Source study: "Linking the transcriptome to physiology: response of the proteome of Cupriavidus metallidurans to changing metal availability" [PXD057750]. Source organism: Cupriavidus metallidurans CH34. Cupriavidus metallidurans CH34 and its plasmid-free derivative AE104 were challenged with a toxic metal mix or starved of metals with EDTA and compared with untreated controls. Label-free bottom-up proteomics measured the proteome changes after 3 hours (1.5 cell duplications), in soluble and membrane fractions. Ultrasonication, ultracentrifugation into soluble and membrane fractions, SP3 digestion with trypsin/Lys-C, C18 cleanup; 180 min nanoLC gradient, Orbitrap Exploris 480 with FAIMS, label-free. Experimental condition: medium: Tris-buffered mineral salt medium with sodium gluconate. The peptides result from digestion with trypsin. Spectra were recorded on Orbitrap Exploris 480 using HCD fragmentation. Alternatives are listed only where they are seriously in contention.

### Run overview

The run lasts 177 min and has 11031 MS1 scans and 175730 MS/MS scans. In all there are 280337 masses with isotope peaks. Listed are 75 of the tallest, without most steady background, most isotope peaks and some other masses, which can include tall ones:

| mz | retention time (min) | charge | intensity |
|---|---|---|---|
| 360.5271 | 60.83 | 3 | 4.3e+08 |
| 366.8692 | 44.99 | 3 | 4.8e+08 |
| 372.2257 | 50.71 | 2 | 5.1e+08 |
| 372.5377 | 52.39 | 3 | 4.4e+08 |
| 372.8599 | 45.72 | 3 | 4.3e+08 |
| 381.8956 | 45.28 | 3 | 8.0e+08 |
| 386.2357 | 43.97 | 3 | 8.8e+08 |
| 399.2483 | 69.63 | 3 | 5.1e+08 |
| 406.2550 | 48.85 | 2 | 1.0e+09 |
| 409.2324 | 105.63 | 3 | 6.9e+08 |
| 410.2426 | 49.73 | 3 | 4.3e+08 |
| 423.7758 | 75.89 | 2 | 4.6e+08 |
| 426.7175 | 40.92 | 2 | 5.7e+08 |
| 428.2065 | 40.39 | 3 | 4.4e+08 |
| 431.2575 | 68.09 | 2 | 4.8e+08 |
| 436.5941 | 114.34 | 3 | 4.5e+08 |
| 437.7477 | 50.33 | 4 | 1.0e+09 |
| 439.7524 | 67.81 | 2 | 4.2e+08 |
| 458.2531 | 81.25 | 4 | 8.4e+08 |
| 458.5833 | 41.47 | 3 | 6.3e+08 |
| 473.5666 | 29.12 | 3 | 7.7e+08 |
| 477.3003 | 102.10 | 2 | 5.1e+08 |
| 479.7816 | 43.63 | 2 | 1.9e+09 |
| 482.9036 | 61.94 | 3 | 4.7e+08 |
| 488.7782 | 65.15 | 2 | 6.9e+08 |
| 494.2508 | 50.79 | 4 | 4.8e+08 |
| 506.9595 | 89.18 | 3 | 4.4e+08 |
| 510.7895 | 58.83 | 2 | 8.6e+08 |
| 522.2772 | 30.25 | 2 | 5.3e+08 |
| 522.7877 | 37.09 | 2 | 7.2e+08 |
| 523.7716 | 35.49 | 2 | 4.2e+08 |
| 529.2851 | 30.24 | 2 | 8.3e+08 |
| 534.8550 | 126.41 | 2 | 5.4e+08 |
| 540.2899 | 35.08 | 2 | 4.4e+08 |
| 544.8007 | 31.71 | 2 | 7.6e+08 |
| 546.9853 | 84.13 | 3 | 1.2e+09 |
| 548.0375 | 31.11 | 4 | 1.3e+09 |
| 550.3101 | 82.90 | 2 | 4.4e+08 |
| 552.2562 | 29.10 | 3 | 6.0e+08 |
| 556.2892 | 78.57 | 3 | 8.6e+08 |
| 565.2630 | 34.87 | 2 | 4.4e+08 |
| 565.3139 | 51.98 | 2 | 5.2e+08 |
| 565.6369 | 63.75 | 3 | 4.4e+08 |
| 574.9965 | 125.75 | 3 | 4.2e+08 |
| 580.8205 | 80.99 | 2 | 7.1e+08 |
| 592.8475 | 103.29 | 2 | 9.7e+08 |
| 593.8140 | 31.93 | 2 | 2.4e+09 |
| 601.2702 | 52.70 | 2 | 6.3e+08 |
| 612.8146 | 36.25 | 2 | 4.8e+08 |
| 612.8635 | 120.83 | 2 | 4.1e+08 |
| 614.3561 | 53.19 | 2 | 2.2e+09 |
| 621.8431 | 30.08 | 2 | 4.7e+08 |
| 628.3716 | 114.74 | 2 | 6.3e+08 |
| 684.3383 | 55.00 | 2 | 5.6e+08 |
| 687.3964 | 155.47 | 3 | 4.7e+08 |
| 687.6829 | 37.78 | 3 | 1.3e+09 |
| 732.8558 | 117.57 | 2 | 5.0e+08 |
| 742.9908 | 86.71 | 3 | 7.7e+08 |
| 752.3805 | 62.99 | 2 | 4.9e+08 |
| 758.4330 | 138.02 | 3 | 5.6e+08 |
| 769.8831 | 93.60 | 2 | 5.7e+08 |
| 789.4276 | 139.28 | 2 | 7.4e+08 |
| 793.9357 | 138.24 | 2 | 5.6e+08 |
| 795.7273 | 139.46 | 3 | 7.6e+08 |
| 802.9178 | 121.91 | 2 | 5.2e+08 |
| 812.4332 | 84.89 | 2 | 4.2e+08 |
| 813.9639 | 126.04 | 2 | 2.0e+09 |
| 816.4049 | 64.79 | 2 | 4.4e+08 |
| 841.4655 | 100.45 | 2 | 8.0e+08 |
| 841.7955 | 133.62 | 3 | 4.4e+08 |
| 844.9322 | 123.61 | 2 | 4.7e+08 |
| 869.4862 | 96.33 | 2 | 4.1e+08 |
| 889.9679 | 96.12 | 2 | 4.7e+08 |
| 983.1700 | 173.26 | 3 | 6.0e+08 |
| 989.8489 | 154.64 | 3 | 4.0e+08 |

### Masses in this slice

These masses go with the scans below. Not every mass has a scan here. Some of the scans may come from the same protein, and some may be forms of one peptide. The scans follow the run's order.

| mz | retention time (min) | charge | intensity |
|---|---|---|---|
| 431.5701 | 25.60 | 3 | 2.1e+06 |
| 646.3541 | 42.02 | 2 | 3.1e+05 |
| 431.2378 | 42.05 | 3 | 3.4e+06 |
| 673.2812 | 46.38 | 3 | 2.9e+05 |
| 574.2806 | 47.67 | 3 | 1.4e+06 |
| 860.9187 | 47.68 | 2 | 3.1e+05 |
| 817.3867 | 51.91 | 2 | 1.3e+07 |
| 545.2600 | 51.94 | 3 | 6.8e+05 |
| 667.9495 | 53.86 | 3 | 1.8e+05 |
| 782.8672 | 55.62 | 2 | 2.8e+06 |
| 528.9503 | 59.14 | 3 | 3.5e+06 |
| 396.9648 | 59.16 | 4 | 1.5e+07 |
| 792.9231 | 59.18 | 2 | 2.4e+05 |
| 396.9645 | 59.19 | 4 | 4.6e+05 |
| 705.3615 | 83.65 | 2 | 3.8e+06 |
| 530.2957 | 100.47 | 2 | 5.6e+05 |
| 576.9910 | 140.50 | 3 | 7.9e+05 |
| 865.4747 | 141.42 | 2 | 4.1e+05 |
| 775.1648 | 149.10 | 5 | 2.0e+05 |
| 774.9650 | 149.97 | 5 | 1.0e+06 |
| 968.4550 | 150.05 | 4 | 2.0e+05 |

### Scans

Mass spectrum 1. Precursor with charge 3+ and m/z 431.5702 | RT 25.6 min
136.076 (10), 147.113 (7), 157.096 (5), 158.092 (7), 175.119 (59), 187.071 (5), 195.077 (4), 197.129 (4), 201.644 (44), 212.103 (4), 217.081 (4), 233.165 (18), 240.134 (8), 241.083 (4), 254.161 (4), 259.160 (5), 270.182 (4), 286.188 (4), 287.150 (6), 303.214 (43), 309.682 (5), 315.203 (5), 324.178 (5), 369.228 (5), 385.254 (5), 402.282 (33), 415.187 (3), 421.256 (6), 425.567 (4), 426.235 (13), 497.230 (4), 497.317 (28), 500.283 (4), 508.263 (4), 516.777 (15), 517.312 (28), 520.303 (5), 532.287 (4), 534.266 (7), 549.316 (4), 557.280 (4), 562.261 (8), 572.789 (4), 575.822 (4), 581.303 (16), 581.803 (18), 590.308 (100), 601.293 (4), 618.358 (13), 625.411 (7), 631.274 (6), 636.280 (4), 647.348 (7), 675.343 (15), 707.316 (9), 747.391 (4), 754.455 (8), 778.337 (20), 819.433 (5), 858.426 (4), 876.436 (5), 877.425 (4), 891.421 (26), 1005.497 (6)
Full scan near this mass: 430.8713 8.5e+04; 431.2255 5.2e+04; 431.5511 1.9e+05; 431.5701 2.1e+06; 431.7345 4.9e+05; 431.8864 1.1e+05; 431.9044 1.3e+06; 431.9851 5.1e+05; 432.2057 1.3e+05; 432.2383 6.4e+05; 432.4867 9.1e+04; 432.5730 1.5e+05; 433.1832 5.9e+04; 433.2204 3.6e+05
Assignments: 175.12 [y1]; 303.21 [y2]; 402.28 [y3]; 201.64 [y3^2]; 517.31 [y4]; 259.16 [y4^2]; 618.36 [y5]; 309.68 [y5^2]; 747.39 [y6]; 876.44 [y7]; 516.78 [y8^2]; 590.31 [y9^2]; 675.34 [b5]; 891.42 [b7]; 158.09 [y1-NH3]; 286.19 [y2-NH3]; 385.25 [y3-NH3]; 500.28 [y4-NH3]; 858.43 [y7-H2O]; 508.26 [y8-NH3^2]; 581.30 [y9-H2O^2]; 581.80 [y9-NH3^2]; 233.17 [a2]; 647.35 [a5]; 425.57 [parent-H2O^3]; 217.08 [internal TD]; 562.26 [internal FREE]
Peptide matches:
* LFREETDVKR 0.99
From: DUF47 domain-containing protein (Rmet_1974, Q1LLX3)

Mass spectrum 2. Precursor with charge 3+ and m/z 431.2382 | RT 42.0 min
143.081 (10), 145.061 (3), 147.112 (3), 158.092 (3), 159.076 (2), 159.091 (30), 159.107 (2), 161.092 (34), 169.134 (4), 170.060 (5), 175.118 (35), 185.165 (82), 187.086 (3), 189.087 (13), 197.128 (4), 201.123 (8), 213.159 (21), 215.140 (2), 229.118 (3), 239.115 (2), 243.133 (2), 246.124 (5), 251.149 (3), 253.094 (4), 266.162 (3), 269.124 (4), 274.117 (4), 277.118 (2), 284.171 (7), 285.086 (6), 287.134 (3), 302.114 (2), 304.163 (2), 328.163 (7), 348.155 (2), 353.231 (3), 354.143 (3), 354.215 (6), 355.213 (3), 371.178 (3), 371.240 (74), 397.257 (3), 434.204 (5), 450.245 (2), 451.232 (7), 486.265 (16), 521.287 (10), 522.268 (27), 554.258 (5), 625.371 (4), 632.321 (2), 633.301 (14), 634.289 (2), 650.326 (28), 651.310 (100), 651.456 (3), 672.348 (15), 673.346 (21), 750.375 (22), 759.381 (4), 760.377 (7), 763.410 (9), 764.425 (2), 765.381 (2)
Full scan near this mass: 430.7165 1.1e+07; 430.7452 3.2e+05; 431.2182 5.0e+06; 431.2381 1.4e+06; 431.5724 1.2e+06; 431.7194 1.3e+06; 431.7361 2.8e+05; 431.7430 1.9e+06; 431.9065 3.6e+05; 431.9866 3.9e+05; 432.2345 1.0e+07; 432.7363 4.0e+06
Assignments: 147.11 [y1]; 284.17 [y2]; 397.26 [y3]; 625.37 [y5]; 201.12 [b2]; 554.26 [b5]; 266.16 [y2-H2O]
Peptide matches:
* VTHDTIDLLHK 0.90
From: DUF47 domain-containing protein (Rmet_1974, Q1LLX3)

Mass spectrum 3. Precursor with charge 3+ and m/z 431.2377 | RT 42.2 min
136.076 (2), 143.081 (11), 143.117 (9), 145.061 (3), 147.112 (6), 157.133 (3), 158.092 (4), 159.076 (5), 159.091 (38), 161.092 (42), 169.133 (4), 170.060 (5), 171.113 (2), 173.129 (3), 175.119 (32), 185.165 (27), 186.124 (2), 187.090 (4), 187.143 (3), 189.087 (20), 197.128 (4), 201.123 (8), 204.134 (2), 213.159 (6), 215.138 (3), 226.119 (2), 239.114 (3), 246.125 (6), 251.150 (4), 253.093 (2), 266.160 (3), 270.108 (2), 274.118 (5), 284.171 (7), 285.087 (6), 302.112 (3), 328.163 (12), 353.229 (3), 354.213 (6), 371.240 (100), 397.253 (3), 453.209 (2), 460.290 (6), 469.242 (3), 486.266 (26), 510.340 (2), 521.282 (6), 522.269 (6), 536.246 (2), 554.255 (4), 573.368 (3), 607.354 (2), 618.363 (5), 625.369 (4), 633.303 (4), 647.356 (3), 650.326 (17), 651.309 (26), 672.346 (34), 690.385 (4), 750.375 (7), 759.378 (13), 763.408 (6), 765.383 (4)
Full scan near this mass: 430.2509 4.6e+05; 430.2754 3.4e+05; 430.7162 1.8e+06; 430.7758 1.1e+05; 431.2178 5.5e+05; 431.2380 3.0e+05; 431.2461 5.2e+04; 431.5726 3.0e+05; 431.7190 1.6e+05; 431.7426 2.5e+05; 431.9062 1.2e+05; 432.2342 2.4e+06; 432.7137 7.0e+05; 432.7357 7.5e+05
Same precursor as scan 2 and at about the same time. Shared peaks include that scan's b2, b5, y1, y2, y3 and y5.
Assignments: 147.11 [y1]; 284.17 [y2]; 397.25 [y3]; 510.34 [y4]; 625.37 [y5]; 201.12 [b2]; 453.21 [b4]; 554.26 [b5]; 266.16 [y2-H2O]; 607.35 [y5-H2O]; 536.25 [b5-H2O]; 173.13 [a2]
Peptide matches:
* VTHDTIDLLHK 0.90
From: DUF47 domain-containing protein (Rmet_1974, Q1LLX3)

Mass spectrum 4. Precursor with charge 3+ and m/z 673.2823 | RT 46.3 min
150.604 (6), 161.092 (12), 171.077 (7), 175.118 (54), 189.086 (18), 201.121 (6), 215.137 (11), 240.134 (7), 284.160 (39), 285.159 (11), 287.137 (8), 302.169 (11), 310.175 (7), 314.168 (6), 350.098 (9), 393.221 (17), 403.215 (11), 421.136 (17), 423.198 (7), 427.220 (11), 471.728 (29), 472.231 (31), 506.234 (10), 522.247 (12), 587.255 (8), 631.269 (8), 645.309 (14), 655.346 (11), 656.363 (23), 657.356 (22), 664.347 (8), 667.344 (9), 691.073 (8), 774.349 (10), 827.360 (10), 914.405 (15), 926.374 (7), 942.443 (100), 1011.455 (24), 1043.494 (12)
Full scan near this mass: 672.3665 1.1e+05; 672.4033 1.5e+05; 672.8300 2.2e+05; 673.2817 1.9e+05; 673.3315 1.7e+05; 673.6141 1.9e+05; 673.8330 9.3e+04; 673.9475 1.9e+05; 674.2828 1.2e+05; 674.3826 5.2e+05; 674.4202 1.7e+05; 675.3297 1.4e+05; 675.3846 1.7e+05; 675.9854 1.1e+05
Assignments: 310.18 [y2]; 667.34 [y7]; 827.36 [y8]; 914.41 [y9]; 1011.46 [y10]; 506.23 [y10^2]; 350.10 [b3]; 421.14 [b4]; 631.27 [b6]; 522.25 [y5-NH3]; 171.08 [b2-CH4SO]
Peptide matches:
* M[Oxidation]SDAPLTDC[Carbamidomethyl]PSC[Carbamidomethyl]GAAGTYK 0.90
From: Putative regulatory protein FmdB zinc ribbon domain-containing protein (Rmet_0376, Q1LRG4)

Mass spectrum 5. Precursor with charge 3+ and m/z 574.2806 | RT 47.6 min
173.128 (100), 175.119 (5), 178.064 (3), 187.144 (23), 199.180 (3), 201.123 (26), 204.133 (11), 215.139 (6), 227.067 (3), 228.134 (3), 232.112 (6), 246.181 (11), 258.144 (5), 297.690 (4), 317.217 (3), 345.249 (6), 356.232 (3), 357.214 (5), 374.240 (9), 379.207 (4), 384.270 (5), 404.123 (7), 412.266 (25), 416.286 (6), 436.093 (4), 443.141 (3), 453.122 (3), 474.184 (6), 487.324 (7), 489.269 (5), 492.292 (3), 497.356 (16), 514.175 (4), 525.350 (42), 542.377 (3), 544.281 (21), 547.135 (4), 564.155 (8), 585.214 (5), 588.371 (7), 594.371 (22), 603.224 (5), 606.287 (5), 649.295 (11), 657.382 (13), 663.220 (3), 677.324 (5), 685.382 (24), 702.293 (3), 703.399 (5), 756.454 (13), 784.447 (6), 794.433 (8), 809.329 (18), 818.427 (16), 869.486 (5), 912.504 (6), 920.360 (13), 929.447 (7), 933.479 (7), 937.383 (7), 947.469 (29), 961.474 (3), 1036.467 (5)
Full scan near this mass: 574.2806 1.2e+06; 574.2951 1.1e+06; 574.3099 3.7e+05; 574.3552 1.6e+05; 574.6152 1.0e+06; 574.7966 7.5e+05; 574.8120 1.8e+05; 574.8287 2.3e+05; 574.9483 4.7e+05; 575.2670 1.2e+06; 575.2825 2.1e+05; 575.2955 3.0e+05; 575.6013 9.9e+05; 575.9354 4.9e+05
Assignments: 246.18 [y2]; 374.24 [y3]; 489.27 [y4]; 649.30 [y5]; 809.33 [y6]; 937.38 [y7]; 1036.47 [y8]; 412.27 [b4]; 525.35 [b5]; 685.38 [b6]; 784.45 [b7]; 912.50 [b8]; 356.23 [y3-H2O]; 357.21 [y3-NH3]; 920.36 [y7-NH3]; 384.27 [a4]; 497.36 [a5]; 657.38 [a6]; 756.45 [a7]; 404.12 [internal C[Carbamidomethyl]DQ]; 436.09 [internal C[Carbamidomethyl]C[Carbamidomethyl]D]; 564.16 [internal QC[Carbamidomethyl]C[Carbamidomethyl]D]
Peptide matches:
* RLAAIC[Carbamidomethyl]VQC[Carbamidomethyl]C[Carbamidomethyl]DQVK 0.99
From: DUF47 domain-containing protein (Rmet_1974, Q1LLX3)

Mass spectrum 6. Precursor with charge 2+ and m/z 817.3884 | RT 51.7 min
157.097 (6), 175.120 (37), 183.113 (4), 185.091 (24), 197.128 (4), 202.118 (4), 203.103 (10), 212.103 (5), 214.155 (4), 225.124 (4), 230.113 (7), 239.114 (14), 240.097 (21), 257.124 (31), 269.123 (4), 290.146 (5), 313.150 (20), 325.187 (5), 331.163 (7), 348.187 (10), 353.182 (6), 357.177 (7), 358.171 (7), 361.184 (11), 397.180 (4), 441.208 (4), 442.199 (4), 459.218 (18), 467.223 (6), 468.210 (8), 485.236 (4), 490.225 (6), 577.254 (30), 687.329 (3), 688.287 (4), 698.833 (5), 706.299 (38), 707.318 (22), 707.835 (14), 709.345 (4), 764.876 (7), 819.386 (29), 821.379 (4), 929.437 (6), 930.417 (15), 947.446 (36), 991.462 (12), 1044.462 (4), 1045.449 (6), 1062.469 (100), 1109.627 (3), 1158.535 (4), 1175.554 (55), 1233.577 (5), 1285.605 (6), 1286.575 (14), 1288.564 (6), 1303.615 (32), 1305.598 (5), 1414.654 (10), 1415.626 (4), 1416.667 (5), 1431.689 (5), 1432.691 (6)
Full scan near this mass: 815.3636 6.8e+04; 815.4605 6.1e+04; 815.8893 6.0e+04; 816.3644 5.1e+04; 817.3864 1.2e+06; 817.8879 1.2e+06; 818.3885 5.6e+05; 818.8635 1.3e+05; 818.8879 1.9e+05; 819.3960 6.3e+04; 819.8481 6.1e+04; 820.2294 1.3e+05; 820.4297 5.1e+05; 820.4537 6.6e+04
Assignments: 175.12 [y1]; 290.15 [y2]; 361.18 [y3]; 490.23 [y4]; 577.25 [y5]; 706.30 [y6]; 819.39 [y7]; 947.45 [y8]; 1062.47 [y9]; 1175.55 [y10]; 1303.62 [y11]; 1431.69 [y12]; 203.10 [b2]; 331.16 [b3]; 459.22 [b4]; 687.33 [b6]; 688.29 [y6-H2O]; 929.44 [y8-H2O]; 930.42 [y8-NH3]; 1044.46 [y9-H2O]; 1045.45 [y9-NH3]; 1158.54 [y10-NH3]; 1285.61 [y11-H2O]; 1286.58 [y11-NH3]; 1414.65 [y12-NH3]; 707.84 [y12-NH3^2]; 185.09 [b2-H2O]; 313.15 [b3-H2O]; 441.21 [b4-H2O]; 442.20 [b4-NH3]; 202.12 [internal TQ-CO]; 212.10 [internal TQ-H2O]; 230.11 [internal TQ]; 257.12 [internal QQ]; 357.18 [internal QID]; 358.17 [internal TQQ]; 485.24 [internal QQID]; 1432.69 [y12 M+1]
Peptide matches:
* TTQQIDQLESEADR 0.99
From: DUF47 domain-containing protein (Rmet_1974, Q1LLX3)

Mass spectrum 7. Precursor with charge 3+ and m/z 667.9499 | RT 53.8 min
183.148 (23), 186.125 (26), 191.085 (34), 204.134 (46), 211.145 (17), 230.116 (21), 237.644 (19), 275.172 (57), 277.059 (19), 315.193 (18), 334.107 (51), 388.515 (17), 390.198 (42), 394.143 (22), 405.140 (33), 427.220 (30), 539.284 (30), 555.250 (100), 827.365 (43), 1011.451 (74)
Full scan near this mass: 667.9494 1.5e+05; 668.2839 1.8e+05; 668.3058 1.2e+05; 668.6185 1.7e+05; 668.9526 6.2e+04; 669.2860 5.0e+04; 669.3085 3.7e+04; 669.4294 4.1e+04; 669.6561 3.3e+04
Compared with scan 4, the neutral mass is about 16.00 Da lighter. Recurring here: that scan's y8 and y10. Moved by the same mass: that scan's b3 to 334.11, b4 to 405.14.
Assignments: 539.28 [y5]; 827.37 [y8]; 1011.45 [y10]; 334.11 [b3]; 405.14 [b4]; 191.09 [a2]; 427.22 [internal PLTD]
Peptide matches:
* MSDAPLTDC[Carbamidomethyl]PSC[Carbamidomethyl]GAAGTYK 0.90
From: Putative regulatory protein FmdB zinc ribbon domain-containing protein (Rmet_0376, Q1LRG4)

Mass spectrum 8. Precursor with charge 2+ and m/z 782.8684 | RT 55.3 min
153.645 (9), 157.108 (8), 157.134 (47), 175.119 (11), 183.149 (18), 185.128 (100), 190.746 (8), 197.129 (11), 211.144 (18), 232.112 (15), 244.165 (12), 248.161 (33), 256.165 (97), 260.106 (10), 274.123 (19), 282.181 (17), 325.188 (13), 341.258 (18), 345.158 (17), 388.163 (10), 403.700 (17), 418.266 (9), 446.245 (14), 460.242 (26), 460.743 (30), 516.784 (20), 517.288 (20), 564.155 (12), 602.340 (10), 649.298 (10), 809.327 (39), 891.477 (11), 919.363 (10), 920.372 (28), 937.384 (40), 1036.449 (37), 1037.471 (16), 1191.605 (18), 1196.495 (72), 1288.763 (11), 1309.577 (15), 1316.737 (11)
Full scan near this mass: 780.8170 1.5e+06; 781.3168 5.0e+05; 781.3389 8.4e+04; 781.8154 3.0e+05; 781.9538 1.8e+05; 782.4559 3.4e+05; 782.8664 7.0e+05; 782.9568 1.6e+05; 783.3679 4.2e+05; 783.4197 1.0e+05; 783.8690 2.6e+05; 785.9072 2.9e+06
Compared with scan 5, the neutral mass is about 156.10 Da lighter. The peaks in common include that scan's y5, y6, y7 and y8. Moved by the same mass: scan 5's b4 to 256.17 (b3 here).
Assignments: 649.30 [y5]; 809.33 [y6]; 937.38 [y7]; 1036.45 [y8]; 1196.50 [y9]; 1309.58 [y10]; 185.13 [b2]; 256.17 [b3]; 919.36 [y7-H2O]; 920.37 [y7-NH3]; 157.13 [a2]; 232.11 [internal C[Carbamidomethyl]V-CO]; 260.11 [internal C[Carbamidomethyl]V]; 274.12 [internal IC[Carbamidomethyl]]; 345.16 [internal AIC[Carbamidomethyl]]; 388.16 [internal C[Carbamidomethyl]VQ]; 564.16 [internal QC[Carbamidomethyl]C[Carbamidomethyl]D]
Peptide matches:
* LAAIC[Carbamidomethyl]VQC[Carbamidomethyl]C[Carbamidomethyl]DQVK 0.99
From: DUF47 domain-containing protein (Rmet_1974, Q1LLX3)

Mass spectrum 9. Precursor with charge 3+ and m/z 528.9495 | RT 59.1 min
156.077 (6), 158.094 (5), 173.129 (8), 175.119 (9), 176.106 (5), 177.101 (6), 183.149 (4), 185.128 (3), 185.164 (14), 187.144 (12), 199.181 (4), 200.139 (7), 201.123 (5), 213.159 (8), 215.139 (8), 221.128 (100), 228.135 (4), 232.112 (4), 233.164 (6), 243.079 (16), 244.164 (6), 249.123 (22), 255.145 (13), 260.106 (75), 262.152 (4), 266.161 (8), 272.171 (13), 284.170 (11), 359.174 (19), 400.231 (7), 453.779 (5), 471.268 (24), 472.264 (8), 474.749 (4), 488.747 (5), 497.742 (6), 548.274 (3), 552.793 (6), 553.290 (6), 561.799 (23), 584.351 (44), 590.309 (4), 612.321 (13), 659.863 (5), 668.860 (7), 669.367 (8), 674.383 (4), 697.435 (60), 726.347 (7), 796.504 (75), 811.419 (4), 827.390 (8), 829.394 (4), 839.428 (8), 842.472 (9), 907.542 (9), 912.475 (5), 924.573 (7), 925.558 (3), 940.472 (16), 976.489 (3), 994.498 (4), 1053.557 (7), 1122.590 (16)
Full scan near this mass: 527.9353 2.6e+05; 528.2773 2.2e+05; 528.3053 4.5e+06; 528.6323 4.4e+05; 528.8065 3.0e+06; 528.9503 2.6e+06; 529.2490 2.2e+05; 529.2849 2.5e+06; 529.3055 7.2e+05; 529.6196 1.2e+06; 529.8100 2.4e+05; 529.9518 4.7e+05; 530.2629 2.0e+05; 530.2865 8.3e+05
Assignments: 284.17 [y2]; 1122.59 [y9]; 561.80 [y9^2]; 612.32 [y10^2]; 668.86 [y11^2]; 249.12 [b2]; 266.16 [y2-H2O]; 552.79 [y9-H2O^2]; 553.29 [y9-NH3^2]; 659.86 [y11-H2O^2]; 221.13 [a2]; 669.37 [y11^2 M+1]
Peptide matches:
* TFITPLDRDEIHK 0.90
From: DUF47 domain-containing protein (Rmet_1974, Q1LLX3)
Likely co-fragmented peptide: MQVILAQPR, charge 2, m/z 528.31; its peaks: 175.12 [y1]; 260.11 [b2]; 272.17 [y2]; 359.17 [b3]; 400.23 [y3]; 471.27 [y4]; 584.35 [y5]; 697.44 [y6]; 796.50 [y7]

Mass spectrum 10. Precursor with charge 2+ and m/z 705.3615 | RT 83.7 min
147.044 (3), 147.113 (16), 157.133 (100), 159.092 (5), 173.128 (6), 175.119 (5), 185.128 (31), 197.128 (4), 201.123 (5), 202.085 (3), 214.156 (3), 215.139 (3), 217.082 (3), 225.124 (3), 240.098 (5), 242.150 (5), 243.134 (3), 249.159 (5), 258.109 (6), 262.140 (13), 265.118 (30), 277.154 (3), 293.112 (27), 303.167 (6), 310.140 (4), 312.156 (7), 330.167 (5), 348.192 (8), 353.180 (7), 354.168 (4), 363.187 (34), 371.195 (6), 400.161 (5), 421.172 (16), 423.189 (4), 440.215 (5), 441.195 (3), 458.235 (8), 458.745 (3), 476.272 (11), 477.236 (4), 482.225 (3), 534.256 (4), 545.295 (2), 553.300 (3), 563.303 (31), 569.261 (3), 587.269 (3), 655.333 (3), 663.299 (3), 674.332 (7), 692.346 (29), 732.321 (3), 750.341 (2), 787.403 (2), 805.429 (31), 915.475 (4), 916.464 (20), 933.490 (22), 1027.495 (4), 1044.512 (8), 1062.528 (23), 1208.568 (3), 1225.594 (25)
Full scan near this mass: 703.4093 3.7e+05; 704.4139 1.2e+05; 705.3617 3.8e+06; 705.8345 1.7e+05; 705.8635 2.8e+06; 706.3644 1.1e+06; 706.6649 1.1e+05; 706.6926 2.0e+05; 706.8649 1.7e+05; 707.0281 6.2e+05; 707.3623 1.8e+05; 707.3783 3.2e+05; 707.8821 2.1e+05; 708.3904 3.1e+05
Assignments: 147.11 [y1]; 262.14 [y2]; 363.19 [y3]; 476.27 [y4]; 563.30 [y5]; 692.35 [y6]; 805.43 [y7]; 933.49 [y8]; 1062.53 [y9]; 1225.59 [y10]; 185.13 [b2]; 348.19 [b3]; 477.24 [b4]; 545.30 [y5-H2O]; 674.33 [y6-H2O]; 915.48 [y8-H2O]; 916.46 [y8-NH3]; 1044.51 [y9-H2O]; 1208.57 [y10-NH3]; 157.13 [a2]; 173.13 [internal SI-CO]; 197.13 [internal IT-H2O]; 201.12 [internal SI]; 214.16 [internal QL-CO]; 215.14 [internal IT]; 217.08 [internal ES]; 225.12 [internal LE-H2O]; 240.10 [internal EQ-H2O]; 242.15 [internal QL]; 243.13 [internal LE]; 249.16 [internal IY-CO]; 258.11 [internal EQ]; 265.12 [internal YE-CO]; 277.15 [internal IY]; 293.11 [internal YE]; 312.16 [internal LES-H2O]; 330.17 [internal LES]; 353.18 [internal EQL-H2O]; 371.20 [internal EQL]; 421.17 [internal YEQ]; 534.26 [internal IYEQ]
Peptide matches:
* AIYEQLESITDK 0.99
From: DUF47 domain-containing protein (Rmet_1974, Q1LLX3)

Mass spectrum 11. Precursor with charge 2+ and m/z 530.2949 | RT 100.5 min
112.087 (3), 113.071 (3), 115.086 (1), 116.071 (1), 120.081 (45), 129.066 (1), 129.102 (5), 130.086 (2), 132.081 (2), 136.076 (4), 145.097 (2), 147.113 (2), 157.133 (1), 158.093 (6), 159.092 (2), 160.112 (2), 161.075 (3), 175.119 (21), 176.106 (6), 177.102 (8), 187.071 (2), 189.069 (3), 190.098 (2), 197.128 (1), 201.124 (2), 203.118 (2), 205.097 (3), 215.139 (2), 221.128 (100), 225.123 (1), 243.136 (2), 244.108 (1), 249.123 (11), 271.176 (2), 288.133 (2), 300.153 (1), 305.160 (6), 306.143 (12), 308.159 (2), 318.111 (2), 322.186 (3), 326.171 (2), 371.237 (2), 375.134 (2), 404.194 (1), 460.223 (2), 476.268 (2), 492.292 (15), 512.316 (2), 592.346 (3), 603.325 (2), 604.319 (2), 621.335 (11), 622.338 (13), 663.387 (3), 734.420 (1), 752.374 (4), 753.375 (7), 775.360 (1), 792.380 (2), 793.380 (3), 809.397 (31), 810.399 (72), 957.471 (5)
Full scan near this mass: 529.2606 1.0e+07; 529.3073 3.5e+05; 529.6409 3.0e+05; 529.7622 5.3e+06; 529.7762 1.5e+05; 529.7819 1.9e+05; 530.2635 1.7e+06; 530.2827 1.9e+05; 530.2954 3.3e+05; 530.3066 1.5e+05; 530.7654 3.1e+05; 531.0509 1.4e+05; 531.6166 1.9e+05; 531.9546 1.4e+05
Assignments: 147.11 [y1]; 592.35 [y5]; 663.39 [y6]; 734.42 [y7]; 225.12 [b2]; 326.17 [b3]; 129.10 [y1-H2O]; 130.09 [y1-NH3]; 308.16 [b3-H2O]; 197.13 [a2]; 120.08 [immonium F]
Peptide matches:
* [Gln->pyro-Glu]-QLTAAGFQLK 0.90
From: Putative regulatory protein FmdB zinc ribbon domain-containing protein (Rmet_0376, Q1LRG4)
Likely co-fragmented peptide: TFGMEGLFR, charge 2, m/z 529.26; its peaks: 175.12 [y1]; 249.12 [b2]; 306.14 [b3]; 322.19 [y2]; 492.29 [y4]; 621.34 [y5]; 752.37 [y6]; 809.40 [y7]

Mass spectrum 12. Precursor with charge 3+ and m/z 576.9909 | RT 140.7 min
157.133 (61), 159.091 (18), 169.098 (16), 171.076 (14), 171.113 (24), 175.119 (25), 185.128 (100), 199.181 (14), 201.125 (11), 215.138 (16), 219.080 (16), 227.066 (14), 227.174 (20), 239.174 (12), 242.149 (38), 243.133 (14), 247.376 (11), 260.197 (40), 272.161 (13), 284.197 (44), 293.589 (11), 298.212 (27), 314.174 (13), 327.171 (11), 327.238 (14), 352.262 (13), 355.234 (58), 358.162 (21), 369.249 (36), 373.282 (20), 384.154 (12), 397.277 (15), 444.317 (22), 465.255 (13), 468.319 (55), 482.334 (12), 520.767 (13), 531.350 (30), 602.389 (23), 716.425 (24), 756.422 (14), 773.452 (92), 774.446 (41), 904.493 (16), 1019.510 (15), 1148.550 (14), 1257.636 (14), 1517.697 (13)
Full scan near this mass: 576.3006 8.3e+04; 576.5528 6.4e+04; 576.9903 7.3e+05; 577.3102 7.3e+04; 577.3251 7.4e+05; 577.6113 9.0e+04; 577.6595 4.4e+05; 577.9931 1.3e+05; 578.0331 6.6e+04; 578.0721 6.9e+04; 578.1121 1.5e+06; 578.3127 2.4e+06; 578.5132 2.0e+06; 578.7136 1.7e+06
Assignments: 260.20 [y2]; 373.28 [y3]; 444.32 [y4]; 531.35 [y5]; 602.39 [y6]; 716.43 [y7]; 773.45 [y8]; 904.49 [y9]; 1019.51 [y10]; 185.13 [b2]; 284.20 [b3]; 355.23 [b4]; 468.32 [b5]; 756.42 [y8-NH3]; 157.13 [a2]; 327.24 [a4]; 171.11 [internal AV]; 199.18 [internal LL-CO]; 215.14 [internal LE-CO]; 227.17 [internal LL]; 242.15 [internal AVA]; 243.13 [internal LE]; 272.16 [internal SAI]; 298.21 [internal ALL]; 358.16 [internal LED]
Peptide matches:
* IAVALLEDMGNASAILK 0.99
From: DUF47 domain-containing protein (Rmet_1974, Q1LLX3)

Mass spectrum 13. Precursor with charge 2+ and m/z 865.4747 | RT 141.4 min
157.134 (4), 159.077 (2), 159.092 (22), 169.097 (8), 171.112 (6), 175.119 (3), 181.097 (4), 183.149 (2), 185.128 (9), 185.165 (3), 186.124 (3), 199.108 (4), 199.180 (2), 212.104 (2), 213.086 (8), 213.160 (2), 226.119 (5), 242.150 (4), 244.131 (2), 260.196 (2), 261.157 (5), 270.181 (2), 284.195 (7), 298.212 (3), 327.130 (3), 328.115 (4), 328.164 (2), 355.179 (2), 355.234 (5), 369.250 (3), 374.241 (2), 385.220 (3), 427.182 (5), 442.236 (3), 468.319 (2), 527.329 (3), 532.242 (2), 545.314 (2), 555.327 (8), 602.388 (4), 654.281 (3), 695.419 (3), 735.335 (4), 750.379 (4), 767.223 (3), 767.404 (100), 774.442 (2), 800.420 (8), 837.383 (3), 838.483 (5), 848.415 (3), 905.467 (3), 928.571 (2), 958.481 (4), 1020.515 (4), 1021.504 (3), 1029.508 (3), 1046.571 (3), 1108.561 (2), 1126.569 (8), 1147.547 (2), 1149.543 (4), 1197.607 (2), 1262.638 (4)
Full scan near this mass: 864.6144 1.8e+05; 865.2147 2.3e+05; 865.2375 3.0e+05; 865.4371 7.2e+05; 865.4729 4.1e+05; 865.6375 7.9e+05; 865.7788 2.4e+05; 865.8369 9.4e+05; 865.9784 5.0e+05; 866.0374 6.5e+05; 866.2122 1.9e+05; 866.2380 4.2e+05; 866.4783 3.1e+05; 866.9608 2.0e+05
Compared with scan 12, this peptide measures about 0.98 Da heavier. Shared peaks include that scan's b2, b3, b4, b5, y2 and y6. Shifted by that mass: that scan's y8 to 774.44, y9 to 905.47, y10 to 1020.52.
Assignments: 260.20 [y2]; 602.39 [y6]; 774.44 [y8]; 905.47 [y9]; 1020.52 [y10]; 1149.54 [y11]; 1262.64 [y12]; 185.13 [b2]; 284.20 [b3]; 355.23 [b4]; 468.32 [b5]; 800.42 [y16-NH3^2]; 157.13 [a2]
Peptide matches:
* IAVALLEDMGN[Deamidated]ASAILK 0.98
From: DUF47 domain-containing protein (Rmet_1974, Q1LLX3)

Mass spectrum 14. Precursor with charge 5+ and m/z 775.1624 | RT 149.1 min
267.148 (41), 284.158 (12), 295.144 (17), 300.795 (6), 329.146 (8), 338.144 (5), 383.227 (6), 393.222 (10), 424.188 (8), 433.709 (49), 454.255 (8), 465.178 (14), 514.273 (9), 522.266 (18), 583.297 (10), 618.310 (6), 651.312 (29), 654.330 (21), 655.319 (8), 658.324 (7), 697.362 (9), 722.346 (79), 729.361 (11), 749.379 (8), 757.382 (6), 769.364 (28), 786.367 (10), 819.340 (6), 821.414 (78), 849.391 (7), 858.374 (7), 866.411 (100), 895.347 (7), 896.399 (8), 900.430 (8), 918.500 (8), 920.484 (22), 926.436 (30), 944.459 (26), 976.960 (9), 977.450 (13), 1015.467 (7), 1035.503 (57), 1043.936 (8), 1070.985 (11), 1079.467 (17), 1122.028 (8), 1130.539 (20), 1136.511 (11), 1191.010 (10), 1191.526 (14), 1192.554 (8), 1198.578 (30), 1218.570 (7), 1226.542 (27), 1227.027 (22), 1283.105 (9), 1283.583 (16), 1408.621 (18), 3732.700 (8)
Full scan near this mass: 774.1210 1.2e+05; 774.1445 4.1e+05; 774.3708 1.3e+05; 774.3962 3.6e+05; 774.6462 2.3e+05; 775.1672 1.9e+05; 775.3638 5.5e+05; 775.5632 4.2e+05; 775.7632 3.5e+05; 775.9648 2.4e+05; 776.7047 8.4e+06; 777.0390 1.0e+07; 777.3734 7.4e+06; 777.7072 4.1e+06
Assignments: 454.26 [y4]; 583.30 [y5]; 654.33 [y6]; 769.36 [y7]; 866.41 [y8]; 433.71 [y8^2]; 295.14 [b2]; 424.19 [b3]; 1191.01 [b20^2]; 1226.54 [b21^2]; 849.39 [y8-NH3]; 1191.53 [y11-NH3]; 1198.58 [y23-NH3^2]; 267.15 [a2]; 329.15 [internal VND]; 338.14 [internal AHE]
Peptide matches:
* FFEYFNQHADC[Carbamidomethyl]AVTAAHELEALVNDLPN[Deamidated]AEAHAR 0.40
* none of these 0.60
From: DUF47 domain-containing protein (Rmet_1974, Q1LLX3), if the peptide is right

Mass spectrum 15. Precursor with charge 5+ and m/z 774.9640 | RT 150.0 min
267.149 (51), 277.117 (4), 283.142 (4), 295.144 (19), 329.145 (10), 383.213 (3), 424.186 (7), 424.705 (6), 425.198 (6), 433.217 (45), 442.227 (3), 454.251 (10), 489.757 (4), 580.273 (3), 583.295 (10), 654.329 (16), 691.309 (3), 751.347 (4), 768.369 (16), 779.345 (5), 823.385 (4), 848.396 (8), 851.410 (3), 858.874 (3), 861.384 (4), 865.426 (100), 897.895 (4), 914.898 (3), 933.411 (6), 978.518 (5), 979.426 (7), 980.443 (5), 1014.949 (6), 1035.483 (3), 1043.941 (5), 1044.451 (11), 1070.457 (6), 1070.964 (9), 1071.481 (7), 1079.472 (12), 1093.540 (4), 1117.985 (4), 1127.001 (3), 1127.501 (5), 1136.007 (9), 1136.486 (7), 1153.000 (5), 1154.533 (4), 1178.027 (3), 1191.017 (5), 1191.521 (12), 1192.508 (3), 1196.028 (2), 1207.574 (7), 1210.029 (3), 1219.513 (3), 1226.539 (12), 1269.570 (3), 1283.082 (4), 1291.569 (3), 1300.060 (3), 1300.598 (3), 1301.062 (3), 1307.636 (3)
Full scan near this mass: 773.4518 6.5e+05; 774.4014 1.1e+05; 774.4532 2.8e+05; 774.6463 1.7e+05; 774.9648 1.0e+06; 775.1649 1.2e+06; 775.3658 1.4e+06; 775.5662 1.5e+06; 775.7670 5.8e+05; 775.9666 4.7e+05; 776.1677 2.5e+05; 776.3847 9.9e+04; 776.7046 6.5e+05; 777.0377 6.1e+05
Assignments: 383.21 [y3]; 454.25 [y4]; 583.30 [y5]; 654.33 [y6]; 768.37 [y7]; 865.43 [y8]; 433.22 [y8^2]; 978.52 [y9]; 489.76 [y9^2]; 1093.54 [y10]; 1207.57 [y11]; 295.14 [b2]; 424.19 [b3]; 751.35 [b19^3]; 1191.02 [b20^2]; 1226.54 [b21^2]; 1283.08 [b22^2]; 283.14 [y5-H2O^2]; 848.40 [y8-NH3]; 424.71 [y8-NH3^2]; 1117.99 [b19-NH3^2]; 267.15 [a2]; 277.12 [internal FE]; 329.15 [internal VND]; 442.23 [internal LVND]; 1191.52 [b20^2 M+1]
Peptide matches:
* FFEYFNQHADC[Carbamidomethyl]AVTAAHELEALVNDLPNAEAHAR 0.90
From: DUF47 domain-containing protein (Rmet_1974, Q1LLX3)

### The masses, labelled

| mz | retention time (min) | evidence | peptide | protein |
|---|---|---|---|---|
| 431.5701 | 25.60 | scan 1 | LFREETDVKR | DUF47 domain-containing protein (Q1LLX3) |
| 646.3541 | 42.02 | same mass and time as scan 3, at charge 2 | VTHDTIDLLHK | DUF47 domain-containing protein (Q1LLX3) |
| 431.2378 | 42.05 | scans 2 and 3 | VTHDTIDLLHK | DUF47 domain-containing protein (Q1LLX3) |
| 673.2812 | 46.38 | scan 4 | M[Oxidation]SDAPLTDC[Carbamidomethyl]PSC[Carbamidomethyl]GAAGTYK | Putative regulatory protein FmdB zinc ribbon domain-containing protein (Q1LRG4) |
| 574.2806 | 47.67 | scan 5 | RLAAIC[Carbamidomethyl]VQC[Carbamidomethyl]C[Carbamidomethyl]DQVK | DUF47 domain-containing protein (Q1LLX3) |
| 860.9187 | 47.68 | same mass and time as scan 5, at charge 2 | RLAAIC[Carbamidomethyl]VQC[Carbamidomethyl]C[Carbamidomethyl]DQVK | DUF47 domain-containing protein (Q1LLX3) |
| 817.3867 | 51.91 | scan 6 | TTQQIDQLESEADR | DUF47 domain-containing protein (Q1LLX3) |
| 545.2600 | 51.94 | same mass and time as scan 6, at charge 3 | TTQQIDQLESEADR | DUF47 domain-containing protein (Q1LLX3) |
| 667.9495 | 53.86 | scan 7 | MSDAPLTDC[Carbamidomethyl]PSC[Carbamidomethyl]GAAGTYK | Putative regulatory protein FmdB zinc ribbon domain-containing protein (Q1LRG4) |
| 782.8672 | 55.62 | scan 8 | LAAIC[Carbamidomethyl]VQC[Carbamidomethyl]C[Carbamidomethyl]DQVK | DUF47 domain-containing protein (Q1LLX3) |
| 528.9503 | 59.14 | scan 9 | TFITPLDRDEIHK | DUF47 domain-containing protein (Q1LLX3) |
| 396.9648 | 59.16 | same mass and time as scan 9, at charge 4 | TFITPLDRDEIHK | DUF47 domain-containing protein (Q1LLX3) |
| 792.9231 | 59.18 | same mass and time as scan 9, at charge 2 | TFITPLDRDEIHK | DUF47 domain-containing protein (Q1LLX3) |
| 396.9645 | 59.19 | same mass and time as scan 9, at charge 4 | TFITPLDRDEIHK | DUF47 domain-containing protein (Q1LLX3) |
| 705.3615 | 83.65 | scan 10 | AIYEQLESITDK | DUF47 domain-containing protein (Q1LLX3) |
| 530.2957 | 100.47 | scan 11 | [Gln->pyro-Glu]-QLTAAGFQLK | Putative regulatory protein FmdB zinc ribbon domain-containing protein (Q1LRG4) |
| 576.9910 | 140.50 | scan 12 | IAVALLEDMGNASAILK | DUF47 domain-containing protein (Q1LLX3) |
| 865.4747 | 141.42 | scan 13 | IAVALLEDMGN[Deamidated]ASAILK | DUF47 domain-containing protein (Q1LLX3) |
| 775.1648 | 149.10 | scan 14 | FFEYFNQHADC[Carbamidomethyl]AVTAAHELEALVNDLPN[Deamidated]AEAHAR (only a guess) | DUF47 domain-containing protein (Q1LLX3), if the peptide is right |
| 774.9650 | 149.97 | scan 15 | FFEYFNQHADC[Carbamidomethyl]AVTAAHELEALVNDLPNAEAHAR | DUF47 domain-containing protein (Q1LLX3) |
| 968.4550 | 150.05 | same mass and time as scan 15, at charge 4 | FFEYFNQHADC[Carbamidomethyl]AVTAAHELEALVNDLPNAEAHAR | DUF47 domain-containing protein (Q1LLX3) |

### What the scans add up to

- Scans 1, 2, 3, 5, 6, 8, 9, 10, 12, 13 and 15: 9 peptides of DUF47 domain-containing protein (Rmet_1974, Q1LLX3). These scans cover residues 12-45, 57-80, 113-157, 166-175 and 181-192 of its 208 residues. Scan 14 may belong here too.
- Scans 4, 7 and 11: 2 peptides of Putative regulatory protein FmdB zinc ribbon domain-containing protein (Rmet_0376, Q1LRG4). These scans cover residues 21-39 and 41-50 of its 109 residues.